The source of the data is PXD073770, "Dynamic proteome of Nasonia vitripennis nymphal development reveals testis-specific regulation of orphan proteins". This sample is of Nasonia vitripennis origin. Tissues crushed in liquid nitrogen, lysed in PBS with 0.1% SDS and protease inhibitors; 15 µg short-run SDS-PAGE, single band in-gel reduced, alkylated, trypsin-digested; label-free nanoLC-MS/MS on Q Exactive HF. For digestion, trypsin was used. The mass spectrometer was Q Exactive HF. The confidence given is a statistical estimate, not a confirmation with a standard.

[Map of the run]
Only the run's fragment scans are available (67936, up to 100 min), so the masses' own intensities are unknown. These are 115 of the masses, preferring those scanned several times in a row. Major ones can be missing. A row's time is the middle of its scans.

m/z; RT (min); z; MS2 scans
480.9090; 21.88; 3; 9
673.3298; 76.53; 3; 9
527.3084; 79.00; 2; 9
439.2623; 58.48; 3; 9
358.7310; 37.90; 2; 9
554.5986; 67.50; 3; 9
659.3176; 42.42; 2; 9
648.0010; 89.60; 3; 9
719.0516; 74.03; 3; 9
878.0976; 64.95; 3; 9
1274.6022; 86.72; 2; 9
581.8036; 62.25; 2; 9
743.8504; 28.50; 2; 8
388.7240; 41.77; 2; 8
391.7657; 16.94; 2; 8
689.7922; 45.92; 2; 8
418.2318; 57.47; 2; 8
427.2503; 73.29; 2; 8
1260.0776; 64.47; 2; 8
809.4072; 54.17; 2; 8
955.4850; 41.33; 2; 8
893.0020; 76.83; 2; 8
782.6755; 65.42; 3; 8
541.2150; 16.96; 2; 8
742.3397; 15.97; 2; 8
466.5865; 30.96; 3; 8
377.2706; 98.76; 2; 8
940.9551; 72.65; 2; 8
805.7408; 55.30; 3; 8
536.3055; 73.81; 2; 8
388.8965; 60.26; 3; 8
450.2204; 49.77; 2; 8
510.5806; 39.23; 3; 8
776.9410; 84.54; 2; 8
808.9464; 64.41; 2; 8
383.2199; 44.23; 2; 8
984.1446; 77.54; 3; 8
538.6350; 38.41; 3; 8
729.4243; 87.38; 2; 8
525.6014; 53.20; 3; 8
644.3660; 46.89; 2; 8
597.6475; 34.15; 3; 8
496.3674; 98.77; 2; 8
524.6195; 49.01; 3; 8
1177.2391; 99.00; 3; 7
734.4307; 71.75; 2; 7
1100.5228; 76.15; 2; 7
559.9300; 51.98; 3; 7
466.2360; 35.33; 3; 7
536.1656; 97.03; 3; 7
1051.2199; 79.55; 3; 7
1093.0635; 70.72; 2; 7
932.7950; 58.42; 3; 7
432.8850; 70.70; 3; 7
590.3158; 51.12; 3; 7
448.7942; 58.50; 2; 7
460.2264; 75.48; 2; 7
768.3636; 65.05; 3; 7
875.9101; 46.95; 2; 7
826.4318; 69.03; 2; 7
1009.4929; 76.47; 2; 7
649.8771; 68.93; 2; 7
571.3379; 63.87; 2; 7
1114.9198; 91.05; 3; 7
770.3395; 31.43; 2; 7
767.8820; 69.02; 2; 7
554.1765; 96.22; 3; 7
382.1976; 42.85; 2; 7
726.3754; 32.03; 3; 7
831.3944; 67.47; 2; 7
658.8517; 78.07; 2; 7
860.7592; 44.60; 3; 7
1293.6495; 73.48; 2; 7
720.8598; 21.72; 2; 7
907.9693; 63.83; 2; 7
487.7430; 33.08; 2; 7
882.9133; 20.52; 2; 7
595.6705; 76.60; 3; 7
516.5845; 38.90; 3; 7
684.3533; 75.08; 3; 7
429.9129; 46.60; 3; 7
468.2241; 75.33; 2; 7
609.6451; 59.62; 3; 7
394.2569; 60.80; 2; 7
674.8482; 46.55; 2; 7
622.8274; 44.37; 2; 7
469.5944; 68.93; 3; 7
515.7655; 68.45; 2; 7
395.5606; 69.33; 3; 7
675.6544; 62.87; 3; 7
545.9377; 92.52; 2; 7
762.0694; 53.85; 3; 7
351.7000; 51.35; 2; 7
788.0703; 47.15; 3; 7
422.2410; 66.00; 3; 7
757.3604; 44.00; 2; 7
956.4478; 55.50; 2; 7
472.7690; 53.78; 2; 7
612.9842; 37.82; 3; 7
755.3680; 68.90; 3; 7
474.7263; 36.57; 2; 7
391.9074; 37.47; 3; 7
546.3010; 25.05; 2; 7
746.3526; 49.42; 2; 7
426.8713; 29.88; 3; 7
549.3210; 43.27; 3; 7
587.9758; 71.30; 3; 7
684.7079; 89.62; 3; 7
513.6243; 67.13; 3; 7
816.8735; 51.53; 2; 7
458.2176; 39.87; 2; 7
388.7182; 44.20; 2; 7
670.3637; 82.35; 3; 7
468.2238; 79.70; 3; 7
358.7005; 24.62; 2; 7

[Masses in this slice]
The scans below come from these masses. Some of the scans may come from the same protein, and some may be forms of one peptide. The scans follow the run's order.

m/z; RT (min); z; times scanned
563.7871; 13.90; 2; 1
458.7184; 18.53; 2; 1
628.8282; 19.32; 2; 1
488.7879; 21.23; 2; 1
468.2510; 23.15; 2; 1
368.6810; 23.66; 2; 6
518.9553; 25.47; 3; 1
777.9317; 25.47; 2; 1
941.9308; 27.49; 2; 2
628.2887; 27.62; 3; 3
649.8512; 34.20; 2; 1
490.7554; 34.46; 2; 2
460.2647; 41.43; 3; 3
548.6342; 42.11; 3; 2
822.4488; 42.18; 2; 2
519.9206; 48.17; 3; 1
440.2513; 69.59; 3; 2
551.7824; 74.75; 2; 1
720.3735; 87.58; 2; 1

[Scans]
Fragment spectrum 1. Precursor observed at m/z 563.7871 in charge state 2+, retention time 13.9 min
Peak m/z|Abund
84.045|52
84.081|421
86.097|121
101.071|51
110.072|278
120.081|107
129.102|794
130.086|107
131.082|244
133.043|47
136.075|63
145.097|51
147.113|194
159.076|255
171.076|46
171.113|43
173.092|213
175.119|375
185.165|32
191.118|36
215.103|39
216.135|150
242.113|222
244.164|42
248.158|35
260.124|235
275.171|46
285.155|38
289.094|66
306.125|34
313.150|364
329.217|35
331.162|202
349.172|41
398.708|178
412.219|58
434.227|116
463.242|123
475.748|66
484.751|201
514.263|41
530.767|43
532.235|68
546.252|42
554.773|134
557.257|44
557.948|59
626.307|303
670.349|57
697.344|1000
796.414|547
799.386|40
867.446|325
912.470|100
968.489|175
Assigned peaks: 84.081 -> imm K-NH3; 131.082 -> a2+; 133.043 -> imm C(cam); 136.075 -> imm Y; 145.097 -> AT-CO internal; 159.076 -> b2+; 171.113 -> AV internal; 173.092 -> AT internal; 175.119 -> y1+; 242.113 -> b3-H2O+; 260.124 -> b3+; 313.150 -> b4-H2O+; 331.162 -> b4+; 349.172 -> y5++; 398.708 -> y6++; 412.219 -> b5-H2O+; 434.227 -> y7++; 463.242 -> y3+; 475.748 -> y8-H2O++; 484.751 -> y8++; 554.773 -> precursor-H2O++; 626.307 -> y4+; 697.344 -> y5+; 796.414 -> y6+; 867.446 -> y7+; 968.489 -> y8+
Call: SATAVAYC(+57.02)KR
P(correct): 99%
Also possible: none

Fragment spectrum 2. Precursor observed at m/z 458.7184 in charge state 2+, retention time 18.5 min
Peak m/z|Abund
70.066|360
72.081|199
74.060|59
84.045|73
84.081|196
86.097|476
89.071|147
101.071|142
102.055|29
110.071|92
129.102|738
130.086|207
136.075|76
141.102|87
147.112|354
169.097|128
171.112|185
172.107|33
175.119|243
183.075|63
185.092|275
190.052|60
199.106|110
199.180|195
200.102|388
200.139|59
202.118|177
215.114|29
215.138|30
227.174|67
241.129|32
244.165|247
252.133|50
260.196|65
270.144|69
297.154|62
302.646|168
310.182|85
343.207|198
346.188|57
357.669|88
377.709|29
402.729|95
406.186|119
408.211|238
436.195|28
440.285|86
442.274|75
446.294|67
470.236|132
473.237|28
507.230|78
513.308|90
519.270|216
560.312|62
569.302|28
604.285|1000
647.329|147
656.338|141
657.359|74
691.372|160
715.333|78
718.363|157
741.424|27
Assigned peaks: 70.066 -> imm P; 74.060 -> imm T; 84.045 -> imm Q-NH3; 101.071 -> imm Q; 175.119 -> y1+; 185.092 -> b2+; 297.154 -> AQP internal; 302.646 -> y5++; 357.669 -> y6-H2O++; 436.195 -> y3+; 507.230 -> y4+; 604.285 -> y5+
Call: (+42.01)-AAQPAC(+57.02)TR
P(correct): 99%
Also possible: none

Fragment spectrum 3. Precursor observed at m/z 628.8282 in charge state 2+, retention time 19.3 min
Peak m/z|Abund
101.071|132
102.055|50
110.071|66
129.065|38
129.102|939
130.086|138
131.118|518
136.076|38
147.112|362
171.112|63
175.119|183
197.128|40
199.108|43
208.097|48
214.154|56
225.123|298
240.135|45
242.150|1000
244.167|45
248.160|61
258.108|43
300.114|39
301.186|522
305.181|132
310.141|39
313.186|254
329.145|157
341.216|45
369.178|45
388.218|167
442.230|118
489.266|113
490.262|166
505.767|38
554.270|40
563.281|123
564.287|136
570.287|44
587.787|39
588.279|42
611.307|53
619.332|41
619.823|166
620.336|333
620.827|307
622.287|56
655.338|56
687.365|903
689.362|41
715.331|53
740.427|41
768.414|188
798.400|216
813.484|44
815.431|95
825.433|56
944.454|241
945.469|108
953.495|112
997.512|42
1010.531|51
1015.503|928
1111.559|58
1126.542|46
Assigned peaks: 101.071 -> imm Q; 102.055 -> imm E; 129.102 -> y1-H2O+; 130.086 -> y1-NH3+; 147.112 -> y1+; 171.112 -> PT-CO internal; 199.108 -> PT internal; 214.154 -> a2+; 225.123 -> b2-NH3+; 242.150 -> b2+; 258.108 -> EQ internal; 301.186 -> y3+; 313.186 -> b3+; 329.145 -> QAE internal; 388.218 -> y4+; 442.230 -> b4+; 489.266 -> y5+; 563.281 -> y11-H2O++; 570.287 -> b5+; 619.823 -> precursor-H2O++; 687.365 -> y7+; 798.400 -> y8-NH3+; 815.431 -> y8+; 1015.503 -> y10+; 1126.542 -> y11-NH3+
Call: LQAEQPTTSPGK
P(correct): 99%
Also possible: none
Probable co-eluting peptide: C(+57.02)RQPLLGQGTK, charge 2, m/z 629.34; its peaks: 248.160 -> y2+; 305.181 -> y3+; 490.262 -> y5+; 768.414 -> b6+; 813.484 -> y8+; 825.433 -> b7+; 953.495 -> b8+; 1111.559 -> b10+

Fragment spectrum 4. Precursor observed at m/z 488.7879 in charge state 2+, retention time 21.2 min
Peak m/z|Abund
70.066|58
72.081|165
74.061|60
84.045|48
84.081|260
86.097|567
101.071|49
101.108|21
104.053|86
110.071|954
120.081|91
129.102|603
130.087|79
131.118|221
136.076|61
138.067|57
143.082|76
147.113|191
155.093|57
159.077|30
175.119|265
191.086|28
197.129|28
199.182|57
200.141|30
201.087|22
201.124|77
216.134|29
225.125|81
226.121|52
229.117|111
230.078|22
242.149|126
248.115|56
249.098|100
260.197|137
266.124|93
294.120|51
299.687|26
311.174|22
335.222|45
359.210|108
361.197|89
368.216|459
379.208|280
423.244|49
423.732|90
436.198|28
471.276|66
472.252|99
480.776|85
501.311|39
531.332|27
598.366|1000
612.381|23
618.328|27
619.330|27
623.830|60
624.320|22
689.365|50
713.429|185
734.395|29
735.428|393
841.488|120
Assigned peaks: 70.066 -> imm P; 72.081 -> imm V; 84.045 -> imm Q-NH3; 86.097 -> imm L/I; 101.071 -> imm Q; 110.071 -> imm H; 175.119 -> y1+; 225.125 -> b2-NH3+; 242.149 -> b2+; 266.124 -> QH internal; 299.687 -> y5++; 361.197 -> b3-H2O+; 368.216 -> y6++; 379.208 -> b3+; 423.732 -> y7-NH3++; 501.311 -> y4+; 598.366 -> y5+; 735.428 -> y6+
Call: LQHPNIVR
P(correct): 90%
Also possible: none

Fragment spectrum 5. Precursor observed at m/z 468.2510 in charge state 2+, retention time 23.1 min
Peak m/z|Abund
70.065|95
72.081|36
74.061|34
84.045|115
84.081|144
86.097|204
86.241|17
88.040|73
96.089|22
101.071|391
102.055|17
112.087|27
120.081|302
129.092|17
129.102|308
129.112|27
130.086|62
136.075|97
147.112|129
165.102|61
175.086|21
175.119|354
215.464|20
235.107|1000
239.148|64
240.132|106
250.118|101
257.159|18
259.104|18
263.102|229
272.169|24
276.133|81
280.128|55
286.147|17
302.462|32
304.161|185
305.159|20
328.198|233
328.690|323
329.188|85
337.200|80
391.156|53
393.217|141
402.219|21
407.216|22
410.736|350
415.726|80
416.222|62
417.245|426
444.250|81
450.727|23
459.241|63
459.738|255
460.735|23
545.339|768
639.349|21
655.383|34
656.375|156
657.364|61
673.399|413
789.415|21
Assigned peaks: 84.045 -> imm E-H2O; 84.081 -> imm K-NH3; 86.097 -> imm L/I; 88.040 -> a1+; 101.071 -> imm Q; 102.055 -> imm E; 112.087 -> imm R-NH3; 120.081 -> imm F; 129.112 -> imm R; 175.119 -> y1+; 235.107 -> a2+; 257.159 -> QK internal; 263.102 -> b2+; 276.133 -> FQ internal; 286.147 -> y2-H2O+; 304.161 -> y2+; 328.198 -> y5-H2O++; 328.690 -> y5-NH3++; 337.200 -> y5++; 391.156 -> b3+; 402.219 -> y6-NH3++; 410.736 -> y6++; 417.245 -> y3+; 459.241 -> precursor-H2O++; 459.738 -> precursor-NH3++; 545.339 -> y4+; 655.383 -> y5-H2O+; 656.375 -> y5-NH3+; 673.399 -> y5+
Call: DFQKLER
P(correct): 99%
Also possible: none

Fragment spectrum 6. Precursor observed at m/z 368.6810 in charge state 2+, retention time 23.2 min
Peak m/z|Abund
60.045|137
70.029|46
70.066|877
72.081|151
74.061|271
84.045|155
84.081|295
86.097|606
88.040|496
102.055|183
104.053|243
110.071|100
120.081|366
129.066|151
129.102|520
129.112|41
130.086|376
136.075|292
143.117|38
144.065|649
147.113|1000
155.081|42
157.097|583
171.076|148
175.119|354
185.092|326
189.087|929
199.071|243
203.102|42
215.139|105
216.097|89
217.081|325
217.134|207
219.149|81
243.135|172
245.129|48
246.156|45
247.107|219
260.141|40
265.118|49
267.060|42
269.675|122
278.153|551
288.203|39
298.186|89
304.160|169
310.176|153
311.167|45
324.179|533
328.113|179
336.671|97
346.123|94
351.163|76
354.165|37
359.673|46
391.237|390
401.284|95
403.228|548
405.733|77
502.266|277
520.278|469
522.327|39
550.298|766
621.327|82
Assigned peaks: no ion series assigned
Call: none found

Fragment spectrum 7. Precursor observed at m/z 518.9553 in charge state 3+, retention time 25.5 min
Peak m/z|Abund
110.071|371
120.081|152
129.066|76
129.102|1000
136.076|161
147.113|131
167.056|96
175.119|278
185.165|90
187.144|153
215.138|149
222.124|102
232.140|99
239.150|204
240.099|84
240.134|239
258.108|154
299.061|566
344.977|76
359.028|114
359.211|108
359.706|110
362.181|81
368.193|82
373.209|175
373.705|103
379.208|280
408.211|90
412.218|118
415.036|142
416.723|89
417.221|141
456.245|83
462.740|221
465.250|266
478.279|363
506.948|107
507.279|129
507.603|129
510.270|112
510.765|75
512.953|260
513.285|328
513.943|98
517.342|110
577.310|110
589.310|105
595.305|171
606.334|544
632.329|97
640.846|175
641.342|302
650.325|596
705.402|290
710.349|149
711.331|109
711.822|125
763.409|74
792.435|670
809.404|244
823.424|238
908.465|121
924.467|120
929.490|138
Assigned peaks: 110.071 -> imm H; 120.081 -> b2-H2O++; 175.119 -> y1+; 232.140 -> y2+; 239.150 -> b2-H2O+; 240.134 -> b2-NH3+; 362.181 -> y3-NH3+; 368.193 -> b3-NH3+; 373.209 -> b6-H2O++; 373.705 -> b6-NH3++; 379.208 -> y3+; 416.723 -> b7-H2O++; 417.221 -> b7-NH3++; 456.245 -> y8-H2O++; 465.250 -> y8++; 478.279 -> y4+; 512.953 -> precursor-H2O+++; 513.285 -> precursor-H2O+++ isotope; 577.310 -> y10-NH3++; 589.310 -> y5-NH3+; 606.334 -> y5+; 640.846 -> y11-H2O++; 641.342 -> y11-NH3++; 705.402 -> y6+; 792.435 -> y7+; 929.490 -> y8+
Call: QKQQIHSVQVFGR
P(correct): 99%
Also possible: none

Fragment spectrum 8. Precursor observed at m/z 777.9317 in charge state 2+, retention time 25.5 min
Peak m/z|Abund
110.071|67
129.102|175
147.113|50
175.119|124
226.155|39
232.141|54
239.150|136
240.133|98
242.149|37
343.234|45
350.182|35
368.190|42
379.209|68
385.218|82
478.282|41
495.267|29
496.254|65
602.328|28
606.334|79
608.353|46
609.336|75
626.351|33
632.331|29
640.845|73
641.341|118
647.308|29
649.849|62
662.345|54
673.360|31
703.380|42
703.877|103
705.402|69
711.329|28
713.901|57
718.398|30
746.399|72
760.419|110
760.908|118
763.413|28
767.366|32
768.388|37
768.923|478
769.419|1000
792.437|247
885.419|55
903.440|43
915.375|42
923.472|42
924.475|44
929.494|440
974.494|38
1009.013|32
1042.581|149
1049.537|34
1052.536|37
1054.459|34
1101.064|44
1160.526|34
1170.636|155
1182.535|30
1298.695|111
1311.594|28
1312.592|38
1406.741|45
The same neutral mass as scan 7, at another charge and at about the same time. The peaks in common include that scan's y1+, y2+, y3+, y4+, y5+, y6+, y7+ and y8+.
Assigned peaks: 110.071 -> imm H; 175.119 -> y1+; 232.141 -> y2+; 239.150 -> b2-H2O+; 240.133 -> b2-NH3+; 242.149 -> QI internal; 368.190 -> b3-NH3+; 379.209 -> y3+; 385.218 -> b3+; 478.282 -> y4+; 495.267 -> b4-H2O+; 496.254 -> b4-NH3+; 606.334 -> y5+; 608.353 -> b5-H2O+; 609.336 -> b5-NH3+; 626.351 -> b5+; 640.845 -> y11-H2O++; 641.341 -> y11-NH3++; 649.849 -> y11++; 705.402 -> y6+; 713.901 -> y12++; 746.399 -> b6-NH3+; 763.413 -> b6+; 768.923 -> precursor-H2O++; 769.419 -> precursor-NH3++; 792.437 -> y7+; 929.494 -> y8+; 1042.581 -> y9+; 1170.636 -> y10+; 1298.695 -> y11+
Call: QKQQIHSVQVFGR
P(correct): 99%
Also possible: none

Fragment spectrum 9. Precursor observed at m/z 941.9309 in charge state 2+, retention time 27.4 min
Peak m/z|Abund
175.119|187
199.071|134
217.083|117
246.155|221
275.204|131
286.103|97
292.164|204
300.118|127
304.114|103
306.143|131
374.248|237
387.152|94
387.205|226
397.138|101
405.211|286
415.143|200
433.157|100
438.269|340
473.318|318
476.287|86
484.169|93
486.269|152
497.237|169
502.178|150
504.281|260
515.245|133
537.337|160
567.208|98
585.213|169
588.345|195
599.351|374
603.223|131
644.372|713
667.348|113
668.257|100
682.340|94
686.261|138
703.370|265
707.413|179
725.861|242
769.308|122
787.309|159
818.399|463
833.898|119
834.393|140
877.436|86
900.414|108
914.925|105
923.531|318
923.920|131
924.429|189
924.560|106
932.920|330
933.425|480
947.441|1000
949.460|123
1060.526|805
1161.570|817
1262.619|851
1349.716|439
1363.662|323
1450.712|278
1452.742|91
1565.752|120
Assigned peaks: 175.119 -> y1+; 199.071 -> b2-H2O+; 217.083 -> b2+; 246.155 -> y2+; 286.103 -> STD-H2O internal; 300.118 -> b3-H2O+; 304.114 -> STD internal; 374.248 -> y3+; 415.143 -> b4-H2O+; 433.157 -> b4+; 473.318 -> y4+; 502.178 -> b5-H2O+; 588.345 -> y5+; 603.223 -> b6-H2O+; 682.340 -> y12++; 703.370 -> y6+; 725.861 -> y13++; 818.399 -> y7+; 833.898 -> y15++; 834.393 -> y15++ isotope; 932.920 -> precursor-H2O++; 933.425 -> precursor-NH3++; 947.441 -> y8+; 1060.526 -> y9+; 1161.570 -> y10+; 1262.619 -> y11+; 1363.662 -> y12+; 1450.712 -> y13+
Call: ESTDSTTTLEDDDVKAR
P(correct): 99%
Also possible: none

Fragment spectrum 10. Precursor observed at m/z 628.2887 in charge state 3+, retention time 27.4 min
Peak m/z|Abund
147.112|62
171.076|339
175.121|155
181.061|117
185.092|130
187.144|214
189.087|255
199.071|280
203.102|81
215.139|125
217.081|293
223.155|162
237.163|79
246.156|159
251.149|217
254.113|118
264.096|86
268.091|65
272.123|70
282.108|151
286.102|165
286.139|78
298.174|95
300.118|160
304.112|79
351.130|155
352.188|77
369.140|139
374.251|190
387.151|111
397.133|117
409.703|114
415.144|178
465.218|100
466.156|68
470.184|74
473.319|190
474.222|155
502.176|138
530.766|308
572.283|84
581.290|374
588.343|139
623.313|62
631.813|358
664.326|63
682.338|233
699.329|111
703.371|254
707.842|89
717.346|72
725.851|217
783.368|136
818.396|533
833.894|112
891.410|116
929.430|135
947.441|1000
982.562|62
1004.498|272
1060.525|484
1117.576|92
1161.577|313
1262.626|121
Same neutral mass as scan 9, at another charge and at about the same time. Shared peaks include that scan's y7+, y8+, y9+, y10+, y11+, y12++, y13++ and y15++.
Assigned peaks: 175.121 -> y1+; 185.092 -> TT-H2O internal; 187.144 -> TL-CO internal; 189.087 -> a2+; 199.071 -> b2-H2O+; 203.102 -> TT internal; 215.139 -> TL internal; 217.081 -> b2+; 237.163 -> y4++; 246.156 -> y2+; 286.102 -> STD-H2O internal; 300.118 -> b3-H2O+; 304.112 -> STD internal; 352.188 -> y6++; 374.251 -> y3+; 409.703 -> y7++; 415.144 -> b4-H2O+; 465.218 -> y8-H2O++; 473.319 -> y4+; 474.222 -> y8++; 502.176 -> b5-H2O+; 530.766 -> y9++; 572.283 -> y10-H2O++; 581.290 -> y10++; 588.343 -> y5+; 631.813 -> y11++; 682.338 -> y12++; 703.371 -> y6+; 717.346 -> y13-NH3++; 725.851 -> y13++; 783.368 -> y14++; 818.396 -> y7+; 833.894 -> y15++; 929.430 -> y8-H2O+; 947.441 -> y8+; 1060.525 -> y9+; 1161.577 -> y10+; 1262.626 -> y11+
Call: ESTDSTTTLEDDDVKAR
P(correct): 99%
Also possible: none

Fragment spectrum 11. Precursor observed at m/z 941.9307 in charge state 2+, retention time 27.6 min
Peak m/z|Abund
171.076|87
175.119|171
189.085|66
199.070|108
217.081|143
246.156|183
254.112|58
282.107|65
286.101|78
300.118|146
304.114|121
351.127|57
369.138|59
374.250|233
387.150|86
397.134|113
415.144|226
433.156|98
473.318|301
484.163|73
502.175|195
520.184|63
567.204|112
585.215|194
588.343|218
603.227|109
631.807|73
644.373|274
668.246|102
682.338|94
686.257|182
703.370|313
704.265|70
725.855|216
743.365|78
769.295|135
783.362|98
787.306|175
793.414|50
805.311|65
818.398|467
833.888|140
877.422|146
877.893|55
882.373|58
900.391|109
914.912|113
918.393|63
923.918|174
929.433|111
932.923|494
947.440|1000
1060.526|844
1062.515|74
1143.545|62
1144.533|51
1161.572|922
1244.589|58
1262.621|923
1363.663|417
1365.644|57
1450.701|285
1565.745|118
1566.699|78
The same precursor as scan 9 and at about the same time. Shared peaks include that scan's y9+, y10+, y11+, y12+, y12++, y13+, y13++ and y15++.
Assigned peaks: 175.119 -> y1+; 189.085 -> a2+; 199.070 -> b2-H2O+; 217.081 -> b2+; 246.156 -> y2+; 286.101 -> STD-H2O internal; 300.118 -> b3-H2O+; 304.114 -> STD internal; 374.250 -> y3+; 415.144 -> b4-H2O+; 433.156 -> b4+; 473.318 -> y4+; 502.175 -> b5-H2O+; 520.184 -> b5+; 588.343 -> y5+; 603.227 -> b6-H2O+; 631.807 -> y11++; 682.338 -> y12++; 703.370 -> y6+; 704.265 -> b7-H2O+; 725.855 -> y13++; 783.362 -> y14++; 805.311 -> b8-H2O+; 818.398 -> y7+; 833.888 -> y15++; 918.393 -> b9-H2O+; 929.433 -> y8-H2O+; 932.923 -> precursor-H2O++; 947.440 -> y8+; 1060.526 -> y9+; 1144.533 -> y10-NH3+; 1161.572 -> y10+; 1262.621 -> y11+; 1363.663 -> y12+; 1450.701 -> y13+; 1565.745 -> y14+
Call: ESTDSTTTLEDDDVKAR
P(correct): 99%
Also possible: none

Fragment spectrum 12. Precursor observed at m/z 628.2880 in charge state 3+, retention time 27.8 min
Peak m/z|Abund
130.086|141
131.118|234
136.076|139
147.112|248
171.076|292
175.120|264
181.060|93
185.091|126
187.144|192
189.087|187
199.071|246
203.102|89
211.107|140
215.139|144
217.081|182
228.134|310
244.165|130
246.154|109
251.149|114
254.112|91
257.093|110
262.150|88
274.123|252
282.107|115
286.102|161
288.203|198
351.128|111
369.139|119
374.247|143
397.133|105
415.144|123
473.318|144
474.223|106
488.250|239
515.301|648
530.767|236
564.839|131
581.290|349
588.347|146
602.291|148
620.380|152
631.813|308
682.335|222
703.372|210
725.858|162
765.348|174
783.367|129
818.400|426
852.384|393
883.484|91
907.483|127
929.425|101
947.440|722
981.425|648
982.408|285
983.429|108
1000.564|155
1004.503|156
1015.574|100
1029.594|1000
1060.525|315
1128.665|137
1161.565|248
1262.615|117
The same precursor as scan 10 and at about the same time. Recurring here: scan 10's y9++, y10+, y10++, y11+, y11++, y12++, y13++ and y14++.
Assigned peaks: 175.120 -> y1+; 189.087 -> a2+; 199.071 -> b2-H2O+; 217.081 -> b2+; 246.154 -> y2+; 374.247 -> y3+; 415.144 -> b4-H2O+; 473.318 -> y4+; 474.223 -> y8++; 530.767 -> y9++; 581.290 -> y10++; 588.347 -> y5+; 631.813 -> y11++; 682.335 -> y12++; 703.372 -> y6+; 725.858 -> y13++; 783.367 -> y14++; 818.400 -> y7+; 929.425 -> y8-H2O+; 947.440 -> y8+; 1060.525 -> y9+; 1161.565 -> y10+; 1262.615 -> y11+
Call: ESTDSTTTLEDDDVKAR
P(correct): 99%
Also possible: none

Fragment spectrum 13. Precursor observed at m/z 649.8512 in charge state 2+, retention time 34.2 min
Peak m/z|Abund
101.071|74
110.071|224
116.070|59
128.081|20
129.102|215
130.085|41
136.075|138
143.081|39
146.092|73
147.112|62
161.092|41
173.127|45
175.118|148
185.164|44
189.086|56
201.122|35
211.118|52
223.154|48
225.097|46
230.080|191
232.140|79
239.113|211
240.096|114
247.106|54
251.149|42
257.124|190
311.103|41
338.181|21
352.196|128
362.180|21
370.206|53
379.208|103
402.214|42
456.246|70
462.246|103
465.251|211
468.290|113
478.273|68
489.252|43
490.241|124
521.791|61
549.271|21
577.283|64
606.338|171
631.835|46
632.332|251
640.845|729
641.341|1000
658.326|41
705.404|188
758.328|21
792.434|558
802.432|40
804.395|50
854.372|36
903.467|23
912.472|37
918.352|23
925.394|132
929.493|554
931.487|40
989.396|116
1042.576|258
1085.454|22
Relative to scan 7, this peptide measures about 256.16 Da lighter. Shared peaks include scan 7's y2+, y3+, y4+, y5+, y6+, y7+, y8+ and y8++.
Assigned peaks: 101.071 -> a1+; 110.071 -> imm H; 175.118 -> y1+; 223.154 -> IH-CO internal; 225.097 -> HS internal; 232.140 -> y2+; 239.113 -> b2-H2O+; 240.096 -> b2-NH3+; 251.149 -> IH internal; 257.124 -> b2+; 338.181 -> b6-H2O++; 352.196 -> b3-H2O+; 362.180 -> y3-NH3+; 370.206 -> b3+; 379.208 -> y3+; 402.214 -> b7-H2O++; 456.246 -> y8-H2O++; 465.251 -> y8++; 478.273 -> y4+; 489.252 -> b4-H2O+; 490.241 -> b4-NH3+; 521.791 -> y9++; 606.338 -> y5+; 640.845 -> precursor-H2O++; 641.341 -> precursor-NH3++; 705.404 -> y6+; 792.434 -> y7+; 804.395 -> b7-NH3+; 903.467 -> b8-NH3+; 912.472 -> y8-NH3+; 929.493 -> y8+; 1042.576 -> y9+
Call: QQIHSVQVFGR
P(correct): 99%
Also possible: none

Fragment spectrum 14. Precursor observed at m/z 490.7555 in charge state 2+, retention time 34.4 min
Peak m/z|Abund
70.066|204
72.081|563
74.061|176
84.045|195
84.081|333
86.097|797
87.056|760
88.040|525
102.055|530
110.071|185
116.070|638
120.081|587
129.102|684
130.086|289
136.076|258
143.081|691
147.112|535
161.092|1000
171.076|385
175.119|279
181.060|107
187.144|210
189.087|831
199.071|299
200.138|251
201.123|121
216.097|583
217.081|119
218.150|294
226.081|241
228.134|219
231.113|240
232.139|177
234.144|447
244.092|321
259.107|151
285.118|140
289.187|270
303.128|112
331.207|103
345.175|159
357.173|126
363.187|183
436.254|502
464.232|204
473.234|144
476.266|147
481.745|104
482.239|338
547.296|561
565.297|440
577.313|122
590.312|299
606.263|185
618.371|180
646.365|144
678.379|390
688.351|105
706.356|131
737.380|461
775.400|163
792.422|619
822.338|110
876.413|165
Assigned peaks: 74.061 -> imm T; 84.045 -> imm E-H2O; 84.081 -> imm K-NH3; 86.097 -> imm L/I; 87.056 -> imm N; 102.055 -> imm E; 120.081 -> imm F; 129.102 -> y1-H2O+; 130.086 -> y1-NH3+; 143.081 -> AA internal; 147.112 -> y1+; 161.092 -> a2+; 171.076 -> b2-H2O+; 189.087 -> b2+; 200.138 -> y2-H2O+; 201.123 -> y2-NH3+; 216.097 -> TN internal; 218.150 -> y2+; 228.134 -> NL internal; 285.118 -> b3-H2O+; 289.187 -> y3+; 303.128 -> b3+; 357.173 -> NLE internal; 436.254 -> y4+; 481.745 -> precursor-H2O++; 482.239 -> precursor-NH3++; 565.297 -> y5+; 678.379 -> y6+; 775.400 -> y7-NH3+; 792.422 -> y7+
Call: STNLEFAAK
P(correct): 99%
Also possible: none

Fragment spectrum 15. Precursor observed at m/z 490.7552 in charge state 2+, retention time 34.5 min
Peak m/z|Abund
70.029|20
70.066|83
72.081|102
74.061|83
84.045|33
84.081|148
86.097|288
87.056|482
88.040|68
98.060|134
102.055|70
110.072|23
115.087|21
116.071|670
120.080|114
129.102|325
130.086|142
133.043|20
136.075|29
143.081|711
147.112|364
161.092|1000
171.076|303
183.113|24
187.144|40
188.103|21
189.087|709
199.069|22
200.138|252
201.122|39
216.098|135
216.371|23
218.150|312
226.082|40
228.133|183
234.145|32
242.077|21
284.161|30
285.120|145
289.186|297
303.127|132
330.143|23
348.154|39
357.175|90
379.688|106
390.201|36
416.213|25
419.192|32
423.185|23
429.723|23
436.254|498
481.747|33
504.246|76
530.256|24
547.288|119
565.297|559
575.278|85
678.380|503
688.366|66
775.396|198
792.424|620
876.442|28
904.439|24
The same precursor as scan 14 and at about the same time. Shared peaks include that scan's b3+, y1+, y2+, y3+, y4+, y5+, y6+ and y7+.
Assigned peaks: 74.061 -> imm T; 84.045 -> imm E-H2O; 84.081 -> imm K-NH3; 86.097 -> imm L/I; 87.056 -> imm N; 102.055 -> imm E; 115.087 -> AA-CO internal; 120.080 -> imm F; 129.102 -> y1-H2O+; 130.086 -> y1-NH3+; 143.081 -> AA internal; 147.112 -> y1+; 161.092 -> a2+; 171.076 -> b2-H2O+; 188.103 -> TN-CO internal; 189.087 -> b2+; 200.138 -> y2-H2O+; 201.122 -> y2-NH3+; 216.098 -> TN internal; 218.150 -> y2+; 228.133 -> NL internal; 285.120 -> b3-H2O+; 289.186 -> y3+; 303.127 -> b3+; 330.143 -> EFA-H2O internal; 348.154 -> EFA internal; 357.175 -> NLE internal; 390.201 -> LEF internal; 416.213 -> b4+; 419.192 -> EFAA internal; 436.254 -> y4+; 481.747 -> precursor-H2O++; 504.246 -> NLEF internal; 547.288 -> y5-H2O+; 565.297 -> y5+; 678.380 -> y6+; 775.396 -> y7-NH3+; 792.424 -> y7+; 876.442 -> y8-NH3+
Call: STNLEFAAK
P(correct): 99%
Also possible: none

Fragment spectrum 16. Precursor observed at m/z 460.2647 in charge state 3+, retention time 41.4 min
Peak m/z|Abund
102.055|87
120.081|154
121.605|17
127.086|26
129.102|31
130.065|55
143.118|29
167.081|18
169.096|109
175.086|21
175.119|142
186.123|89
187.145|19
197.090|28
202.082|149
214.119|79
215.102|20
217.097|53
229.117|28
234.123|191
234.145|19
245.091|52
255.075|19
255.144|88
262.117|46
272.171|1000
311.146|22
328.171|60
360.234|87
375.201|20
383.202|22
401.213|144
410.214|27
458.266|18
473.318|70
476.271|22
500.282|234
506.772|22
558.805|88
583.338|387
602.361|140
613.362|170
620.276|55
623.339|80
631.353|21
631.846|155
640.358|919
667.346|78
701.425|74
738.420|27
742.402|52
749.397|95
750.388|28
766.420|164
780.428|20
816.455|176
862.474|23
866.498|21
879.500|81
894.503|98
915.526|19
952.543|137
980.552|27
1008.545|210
Assigned peaks: 102.055 -> imm E; 175.119 -> y1+; 186.123 -> a2+; 197.090 -> b2-NH3+; 214.119 -> b2+; 229.117 -> VE internal; 255.144 -> y2-NH3+; 272.171 -> y2+; 328.171 -> NGR internal; 375.201 -> b7-NH3++; 383.202 -> y3-H2O+; 401.213 -> y3+; 410.214 -> b4-NH3+; 500.282 -> y4+; 583.338 -> y10++; 613.362 -> y5+; 631.353 -> y11-H2O++; 631.846 -> y11-NH3++; 640.358 -> y11++; 738.420 -> a7+; 742.402 -> y6+; 749.397 -> b7-NH3+; 766.420 -> b7+; 862.474 -> b8-NH3+; 879.500 -> b8+; 952.543 -> y8+
Call: VNGRPLELVEPR
P(correct): 99%
Also possible: none

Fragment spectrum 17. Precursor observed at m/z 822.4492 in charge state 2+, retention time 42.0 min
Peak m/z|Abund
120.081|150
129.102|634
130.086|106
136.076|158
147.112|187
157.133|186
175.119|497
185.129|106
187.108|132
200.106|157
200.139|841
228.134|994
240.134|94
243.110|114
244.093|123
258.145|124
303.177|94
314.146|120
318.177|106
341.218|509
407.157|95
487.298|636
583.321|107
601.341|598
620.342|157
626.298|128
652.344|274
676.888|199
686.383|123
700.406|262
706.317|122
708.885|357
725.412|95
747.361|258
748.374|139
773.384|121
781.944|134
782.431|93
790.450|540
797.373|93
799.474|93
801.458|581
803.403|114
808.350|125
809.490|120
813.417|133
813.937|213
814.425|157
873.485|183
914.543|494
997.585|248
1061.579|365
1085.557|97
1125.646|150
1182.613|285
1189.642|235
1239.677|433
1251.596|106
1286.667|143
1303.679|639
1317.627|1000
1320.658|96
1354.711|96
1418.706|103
Assigned peaks: 175.119 -> y1+; 200.139 -> a2+; 228.134 -> b2+; 243.110 -> NQ internal; 341.218 -> b3+; 487.298 -> y4+; 583.321 -> b5+; 601.341 -> y5+; 620.342 -> y11-CH4SO++; 652.344 -> y11++; 676.888 -> y12-CH4SO++; 700.406 -> y6+; 708.885 -> y12++; 790.450 -> precursor-CH4SO++; 801.458 -> y7+; 813.937 -> precursor-NH3++; 914.543 -> y8+; 997.585 -> y9-CH4SO+; 1061.579 -> y9+; 1189.642 -> y10+; 1239.677 -> y11-CH4SO+; 1303.679 -> y11+
Call: NLINQM(+15.99)LTVNPSKR
P(correct): 99%
Also possible: none

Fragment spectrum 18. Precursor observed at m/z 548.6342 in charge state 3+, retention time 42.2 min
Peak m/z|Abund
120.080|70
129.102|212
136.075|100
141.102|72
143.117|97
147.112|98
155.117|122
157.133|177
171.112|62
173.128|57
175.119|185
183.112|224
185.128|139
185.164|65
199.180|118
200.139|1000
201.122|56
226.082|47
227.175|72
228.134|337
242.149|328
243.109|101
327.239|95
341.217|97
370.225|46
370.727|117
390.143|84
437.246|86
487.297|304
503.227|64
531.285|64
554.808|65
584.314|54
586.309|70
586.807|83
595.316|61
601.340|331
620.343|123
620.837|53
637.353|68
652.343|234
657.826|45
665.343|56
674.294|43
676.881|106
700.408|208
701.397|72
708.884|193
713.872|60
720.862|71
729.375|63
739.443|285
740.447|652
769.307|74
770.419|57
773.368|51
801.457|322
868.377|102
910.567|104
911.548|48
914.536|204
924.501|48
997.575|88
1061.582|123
The same neutral mass as scan 17, at another charge and at about the same time. Recurring here: scan 17's y4+, y5+, y6+, y7+, y8+, y9+, y11++ and y12++.
Assigned peaks: 173.128 -> TV-CO internal; 175.119 -> y1+; 183.112 -> TV-H2O internal; 199.180 -> LI-CO internal; 200.139 -> a2+; 201.122 -> TV internal; 227.175 -> LI internal; 228.134 -> b2+; 243.109 -> NQ internal; 341.217 -> b3+; 390.143 -> NQM(+15.99) internal; 437.246 -> b4-H2O+; 487.297 -> y4+; 503.227 -> INQM(+15.99) internal; 584.314 -> y5-NH3+; 586.309 -> y10-H2O++; 586.807 -> y10-NH3++; 595.316 -> y10++; 601.340 -> y5+; 620.343 -> y11-CH4SO++; 652.343 -> y11++; 676.881 -> y12-CH4SO++; 700.408 -> y6+; 708.884 -> y12++; 801.457 -> y7+; 914.536 -> y8+; 997.575 -> y9-CH4SO+; 1061.582 -> y9+
Call: NLINQM(+15.99)LTVNPSKR
P(correct): 99%
Also possible: none

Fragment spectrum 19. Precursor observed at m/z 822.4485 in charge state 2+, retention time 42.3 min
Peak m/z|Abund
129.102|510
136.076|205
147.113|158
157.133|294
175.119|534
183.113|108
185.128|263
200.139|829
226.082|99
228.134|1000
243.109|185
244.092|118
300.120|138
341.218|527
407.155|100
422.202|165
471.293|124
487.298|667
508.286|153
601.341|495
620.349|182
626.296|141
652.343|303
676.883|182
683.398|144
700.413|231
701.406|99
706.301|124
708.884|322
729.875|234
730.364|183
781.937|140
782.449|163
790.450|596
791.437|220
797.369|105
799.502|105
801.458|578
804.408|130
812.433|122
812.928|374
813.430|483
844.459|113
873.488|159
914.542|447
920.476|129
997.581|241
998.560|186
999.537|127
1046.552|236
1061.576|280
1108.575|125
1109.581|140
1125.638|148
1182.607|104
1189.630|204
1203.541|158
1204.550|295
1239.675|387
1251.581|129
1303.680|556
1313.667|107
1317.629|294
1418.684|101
The same precursor as scan 17 and at about the same time. Shared peaks include that scan's y6+, y7+, y8+, y9+, y10+, y11+, y11++ and y12++.
Assigned peaks: 175.119 -> y1+; 200.139 -> a2+; 228.134 -> b2+; 243.109 -> NQ internal; 341.218 -> b3+; 487.298 -> y4+; 601.341 -> y5+; 652.343 -> y11++; 676.883 -> y12-CH4SO++; 700.413 -> y6+; 708.884 -> y12++; 790.450 -> precursor-CH4SO++; 801.458 -> y7+; 914.542 -> y8+; 997.581 -> y9-CH4SO+; 1061.576 -> y9+; 1125.638 -> y10-CH4SO+; 1189.630 -> y10+; 1239.675 -> y11-CH4SO+; 1303.680 -> y11+
Call: NLINQM(+15.99)LTVNPSKR
P(correct): 99%
Also possible: none

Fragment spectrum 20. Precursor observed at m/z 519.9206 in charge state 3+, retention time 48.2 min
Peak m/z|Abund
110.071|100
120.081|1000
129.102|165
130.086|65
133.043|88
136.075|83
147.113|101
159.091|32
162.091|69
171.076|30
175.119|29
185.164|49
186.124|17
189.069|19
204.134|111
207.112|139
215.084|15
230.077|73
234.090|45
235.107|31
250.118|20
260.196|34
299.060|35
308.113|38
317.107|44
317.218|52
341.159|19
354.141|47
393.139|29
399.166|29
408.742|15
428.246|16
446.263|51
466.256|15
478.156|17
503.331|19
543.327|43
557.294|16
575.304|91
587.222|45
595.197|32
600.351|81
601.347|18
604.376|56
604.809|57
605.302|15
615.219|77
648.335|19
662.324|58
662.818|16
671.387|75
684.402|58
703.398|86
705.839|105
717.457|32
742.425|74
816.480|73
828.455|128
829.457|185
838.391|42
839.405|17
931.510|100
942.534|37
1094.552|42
Assigned peaks: 120.081 -> imm F; 129.102 -> y1-H2O+; 130.086 -> y1-NH3+; 136.075 -> imm Y; 147.113 -> y1+; 186.124 -> y2-H2O+; 204.134 -> y2+; 207.112 -> a2+; 230.077 -> DN internal; 235.107 -> b2+; 317.107 -> SDN internal; 317.218 -> y3+; 393.139 -> DNY internal; 408.742 -> y7++; 428.246 -> y4-H2O+; 446.263 -> y4+; 466.256 -> y8++; 557.294 -> y5-H2O+; 575.304 -> y5+; 604.809 -> y10++; 662.324 -> y11++; 703.398 -> y6+; 705.839 -> y12++; 816.480 -> y7+; 931.510 -> y8+
Call: FSDNYDLKEELGK
P(correct): 99%
Also possible: none
Probable co-eluting peptide: C(+57.02)TTDHISAAGPWLK, charge 3, m/z 519.59; its peaks: 260.196 -> y2+; 478.156 -> b4+; 543.327 -> y4+; 600.351 -> y5+; 615.219 -> b5+; 671.387 -> y6+; 742.425 -> y7+; 829.457 -> y8+; 942.534 -> y9+

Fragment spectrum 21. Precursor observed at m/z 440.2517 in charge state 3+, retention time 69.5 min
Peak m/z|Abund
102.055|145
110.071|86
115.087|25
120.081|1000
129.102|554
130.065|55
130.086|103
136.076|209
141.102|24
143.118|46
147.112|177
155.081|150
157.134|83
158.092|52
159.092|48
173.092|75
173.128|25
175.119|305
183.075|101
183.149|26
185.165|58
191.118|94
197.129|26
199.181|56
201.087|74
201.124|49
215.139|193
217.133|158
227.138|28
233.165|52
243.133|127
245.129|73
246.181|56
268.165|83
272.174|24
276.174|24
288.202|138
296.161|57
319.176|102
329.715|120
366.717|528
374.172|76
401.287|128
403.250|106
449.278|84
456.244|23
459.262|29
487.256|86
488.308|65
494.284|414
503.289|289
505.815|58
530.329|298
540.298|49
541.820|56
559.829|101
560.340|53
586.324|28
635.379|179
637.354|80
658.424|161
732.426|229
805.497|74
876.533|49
Assigned peaks: 102.055 -> a1+; 120.081 -> imm F; 158.092 -> y1-NH3+; 173.092 -> a2+; 175.119 -> y1+; 183.075 -> b2-H2O+; 201.087 -> b2+; 215.139 -> IE-CO internal; 243.133 -> IE internal; 288.202 -> y2+; 296.161 -> b3-H2O+; 329.715 -> y5++; 401.287 -> y3+; 403.250 -> y6++; 494.284 -> y8-H2O++; 503.289 -> y8++; 530.329 -> y4+; 559.829 -> y9++; 658.424 -> y5+; 805.497 -> y6+; 876.533 -> y7+
Call: EAIEAFKELLR
P(correct): 99%
Also possible: none

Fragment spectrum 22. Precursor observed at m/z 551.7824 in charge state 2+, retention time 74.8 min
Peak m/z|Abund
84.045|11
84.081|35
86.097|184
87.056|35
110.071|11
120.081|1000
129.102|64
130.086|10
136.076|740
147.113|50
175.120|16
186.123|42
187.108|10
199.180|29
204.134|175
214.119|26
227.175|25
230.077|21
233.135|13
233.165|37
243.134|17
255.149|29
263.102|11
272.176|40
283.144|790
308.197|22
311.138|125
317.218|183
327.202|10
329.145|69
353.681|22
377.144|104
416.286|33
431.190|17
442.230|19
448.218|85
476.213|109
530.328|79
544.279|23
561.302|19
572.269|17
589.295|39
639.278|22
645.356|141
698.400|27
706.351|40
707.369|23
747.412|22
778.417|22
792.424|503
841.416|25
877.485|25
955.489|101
Assigned peaks: 84.081 -> imm K-NH3; 86.097 -> imm L/I; 87.056 -> imm N; 120.081 -> imm F; 129.102 -> y1-H2O+; 130.086 -> y1-NH3+; 136.076 -> imm Y; 147.113 -> y1+; 186.123 -> y2-H2O+; 187.108 -> y2-NH3+; 204.134 -> y2+; 214.119 -> NV internal; 230.077 -> DN internal; 263.102 -> FD internal; 283.144 -> a2+; 311.138 -> b2+; 317.218 -> y3+; 327.202 -> NVL internal; 329.145 -> DNV internal; 377.144 -> FDN internal; 416.286 -> y4+; 442.230 -> DNVL internal; 476.213 -> FDNV internal; 530.328 -> y5+; 645.356 -> y6+; 792.424 -> y7+; 955.489 -> y8+
Call: FYFDNVLGK
P(correct): 99%
Also possible: none

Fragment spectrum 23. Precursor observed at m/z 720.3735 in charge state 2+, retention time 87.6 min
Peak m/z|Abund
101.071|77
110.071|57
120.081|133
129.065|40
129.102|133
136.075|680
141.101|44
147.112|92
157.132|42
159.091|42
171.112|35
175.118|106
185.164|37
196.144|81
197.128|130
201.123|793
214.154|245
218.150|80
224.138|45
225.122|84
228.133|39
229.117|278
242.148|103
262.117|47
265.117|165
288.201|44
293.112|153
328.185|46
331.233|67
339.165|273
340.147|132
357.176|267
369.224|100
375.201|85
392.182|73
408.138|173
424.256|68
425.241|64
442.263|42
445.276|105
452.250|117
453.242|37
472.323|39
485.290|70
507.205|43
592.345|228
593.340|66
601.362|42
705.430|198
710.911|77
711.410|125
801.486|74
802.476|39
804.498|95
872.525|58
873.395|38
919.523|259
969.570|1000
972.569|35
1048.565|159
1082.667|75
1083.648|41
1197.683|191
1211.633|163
Assigned peaks: 120.081 -> imm F; 129.102 -> y1-H2O+; 136.075 -> imm Y; 147.112 -> y1+; 201.123 -> a2+; 218.150 -> y2+; 229.117 -> b2+; 328.185 -> DVI internal; 331.233 -> y3+; 375.201 -> IFN internal; 392.182 -> b3+; 408.138 -> YED internal; 445.276 -> y4+; 507.205 -> YEDV internal; 592.345 -> y5+; 705.430 -> y6+; 804.498 -> y7+; 919.523 -> y8+; 1048.565 -> y9+; 1211.633 -> y10+
Call: DIYEDVIFNLAK
P(correct): 99%
Also possible: none
Probable co-eluting peptide: QIDIPATVEALLR, charge 2, m/z 719.92; its peaks: 175.118 -> y1+; 242.148 -> b2+; 288.201 -> y2+; 357.176 -> b3+; 472.323 -> y4+; 601.362 -> y5+; 801.486 -> y7+; 872.525 -> y8+; 969.570 -> y9+; 1197.683 -> y11+

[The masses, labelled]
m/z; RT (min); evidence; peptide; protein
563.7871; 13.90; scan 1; SATAVAYC(+57.02)KR; Small ribosomal subunit protein uS9 (A0A7M7GEU6)
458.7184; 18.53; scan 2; (+42.01)-AAQPAC(+57.02)TR; calcium/calmodulin-dependent protein kinase (A0A7M7H7U1)
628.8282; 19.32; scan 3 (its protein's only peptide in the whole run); LQAEQPTTSPGK; MYND-type domain-containing protein (A0A7M7Q7P6) (rests on one peptide)
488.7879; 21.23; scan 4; LQHPNIVR; calcium/calmodulin-dependent protein kinase (A0A7M7H7U1)
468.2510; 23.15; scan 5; DFQKLER; calcium/calmodulin-dependent protein kinase (A0A7M7H7U1)
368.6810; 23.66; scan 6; unknown; -
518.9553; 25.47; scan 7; QKQQIHSVQVFGR; Small ribosomal subunit protein uS9 (A0A7M7GEU6)
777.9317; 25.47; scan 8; QKQQIHSVQVFGR; Small ribosomal subunit protein uS9 (A0A7M7GEU6)
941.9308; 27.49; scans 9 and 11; ESTDSTTTLEDDDVKAR; a variant or close relative of calcium/calmodulin-dependent protein kinase (A0A7M7H7U1)
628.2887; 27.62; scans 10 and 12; ESTDSTTTLEDDDVKAR; a variant or close relative of calcium/calmodulin-dependent protein kinase (A0A7M7H7U1)
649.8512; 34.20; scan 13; QQIHSVQVFGR; Small ribosomal subunit protein uS9 (A0A7M7GEU6)
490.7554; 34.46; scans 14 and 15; STNLEFAAK; calcium/calmodulin-dependent protein kinase (A0A7M7H7U1)
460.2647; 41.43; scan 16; VNGRPLELVEPR; Small ribosomal subunit protein uS9 (A0A7M7GEU6)
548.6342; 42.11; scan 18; NLINQM(+15.99)LTVNPSKR; calcium/calmodulin-dependent protein kinase (A0A7M7H7U1)
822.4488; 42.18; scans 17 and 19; NLINQM(+15.99)LTVNPSKR; calcium/calmodulin-dependent protein kinase (A0A7M7H7U1)
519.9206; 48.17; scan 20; FSDNYDLKEELGK; calcium/calmodulin-dependent protein kinase (A0A7M7H7U1)
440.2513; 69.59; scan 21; EAIEAFKELLR; Pre-mRNA-processing factor 40 homolog A (A0A7M7GBT8)
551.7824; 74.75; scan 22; FYFDNVLGK; a variant or close relative of calcium/calmodulin-dependent protein kinase (A0A7M7H7U1)
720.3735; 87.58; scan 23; DIYEDVIFNLAK; Pre-mRNA-processing factor 40 homolog A (A0A7M7GBT8)

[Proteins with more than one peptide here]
- Scans 1, 7, 8, 13 and 16: 4 peptides of Small ribosomal subunit protein uS9 (100680414, A0A7M7GEU6). These scans cover residues 5-17, 20-29 and 36-47 of its 148 residues.
- Scans 2, 4, 5, 9, 10, 11, 12, 14, 15, 17, 18, 19, 20 and 22: 8 peptides of calcium/calmodulin-dependent protein kinase (A0A7M7H7U1) or of its close relatives.
- Scans 21 and 23: 2 peptides of Pre-mRNA-processing factor 40 homolog A (A0A7M7GBT8). These scans cover residues 277-287 and 388-399 of its 822 residues.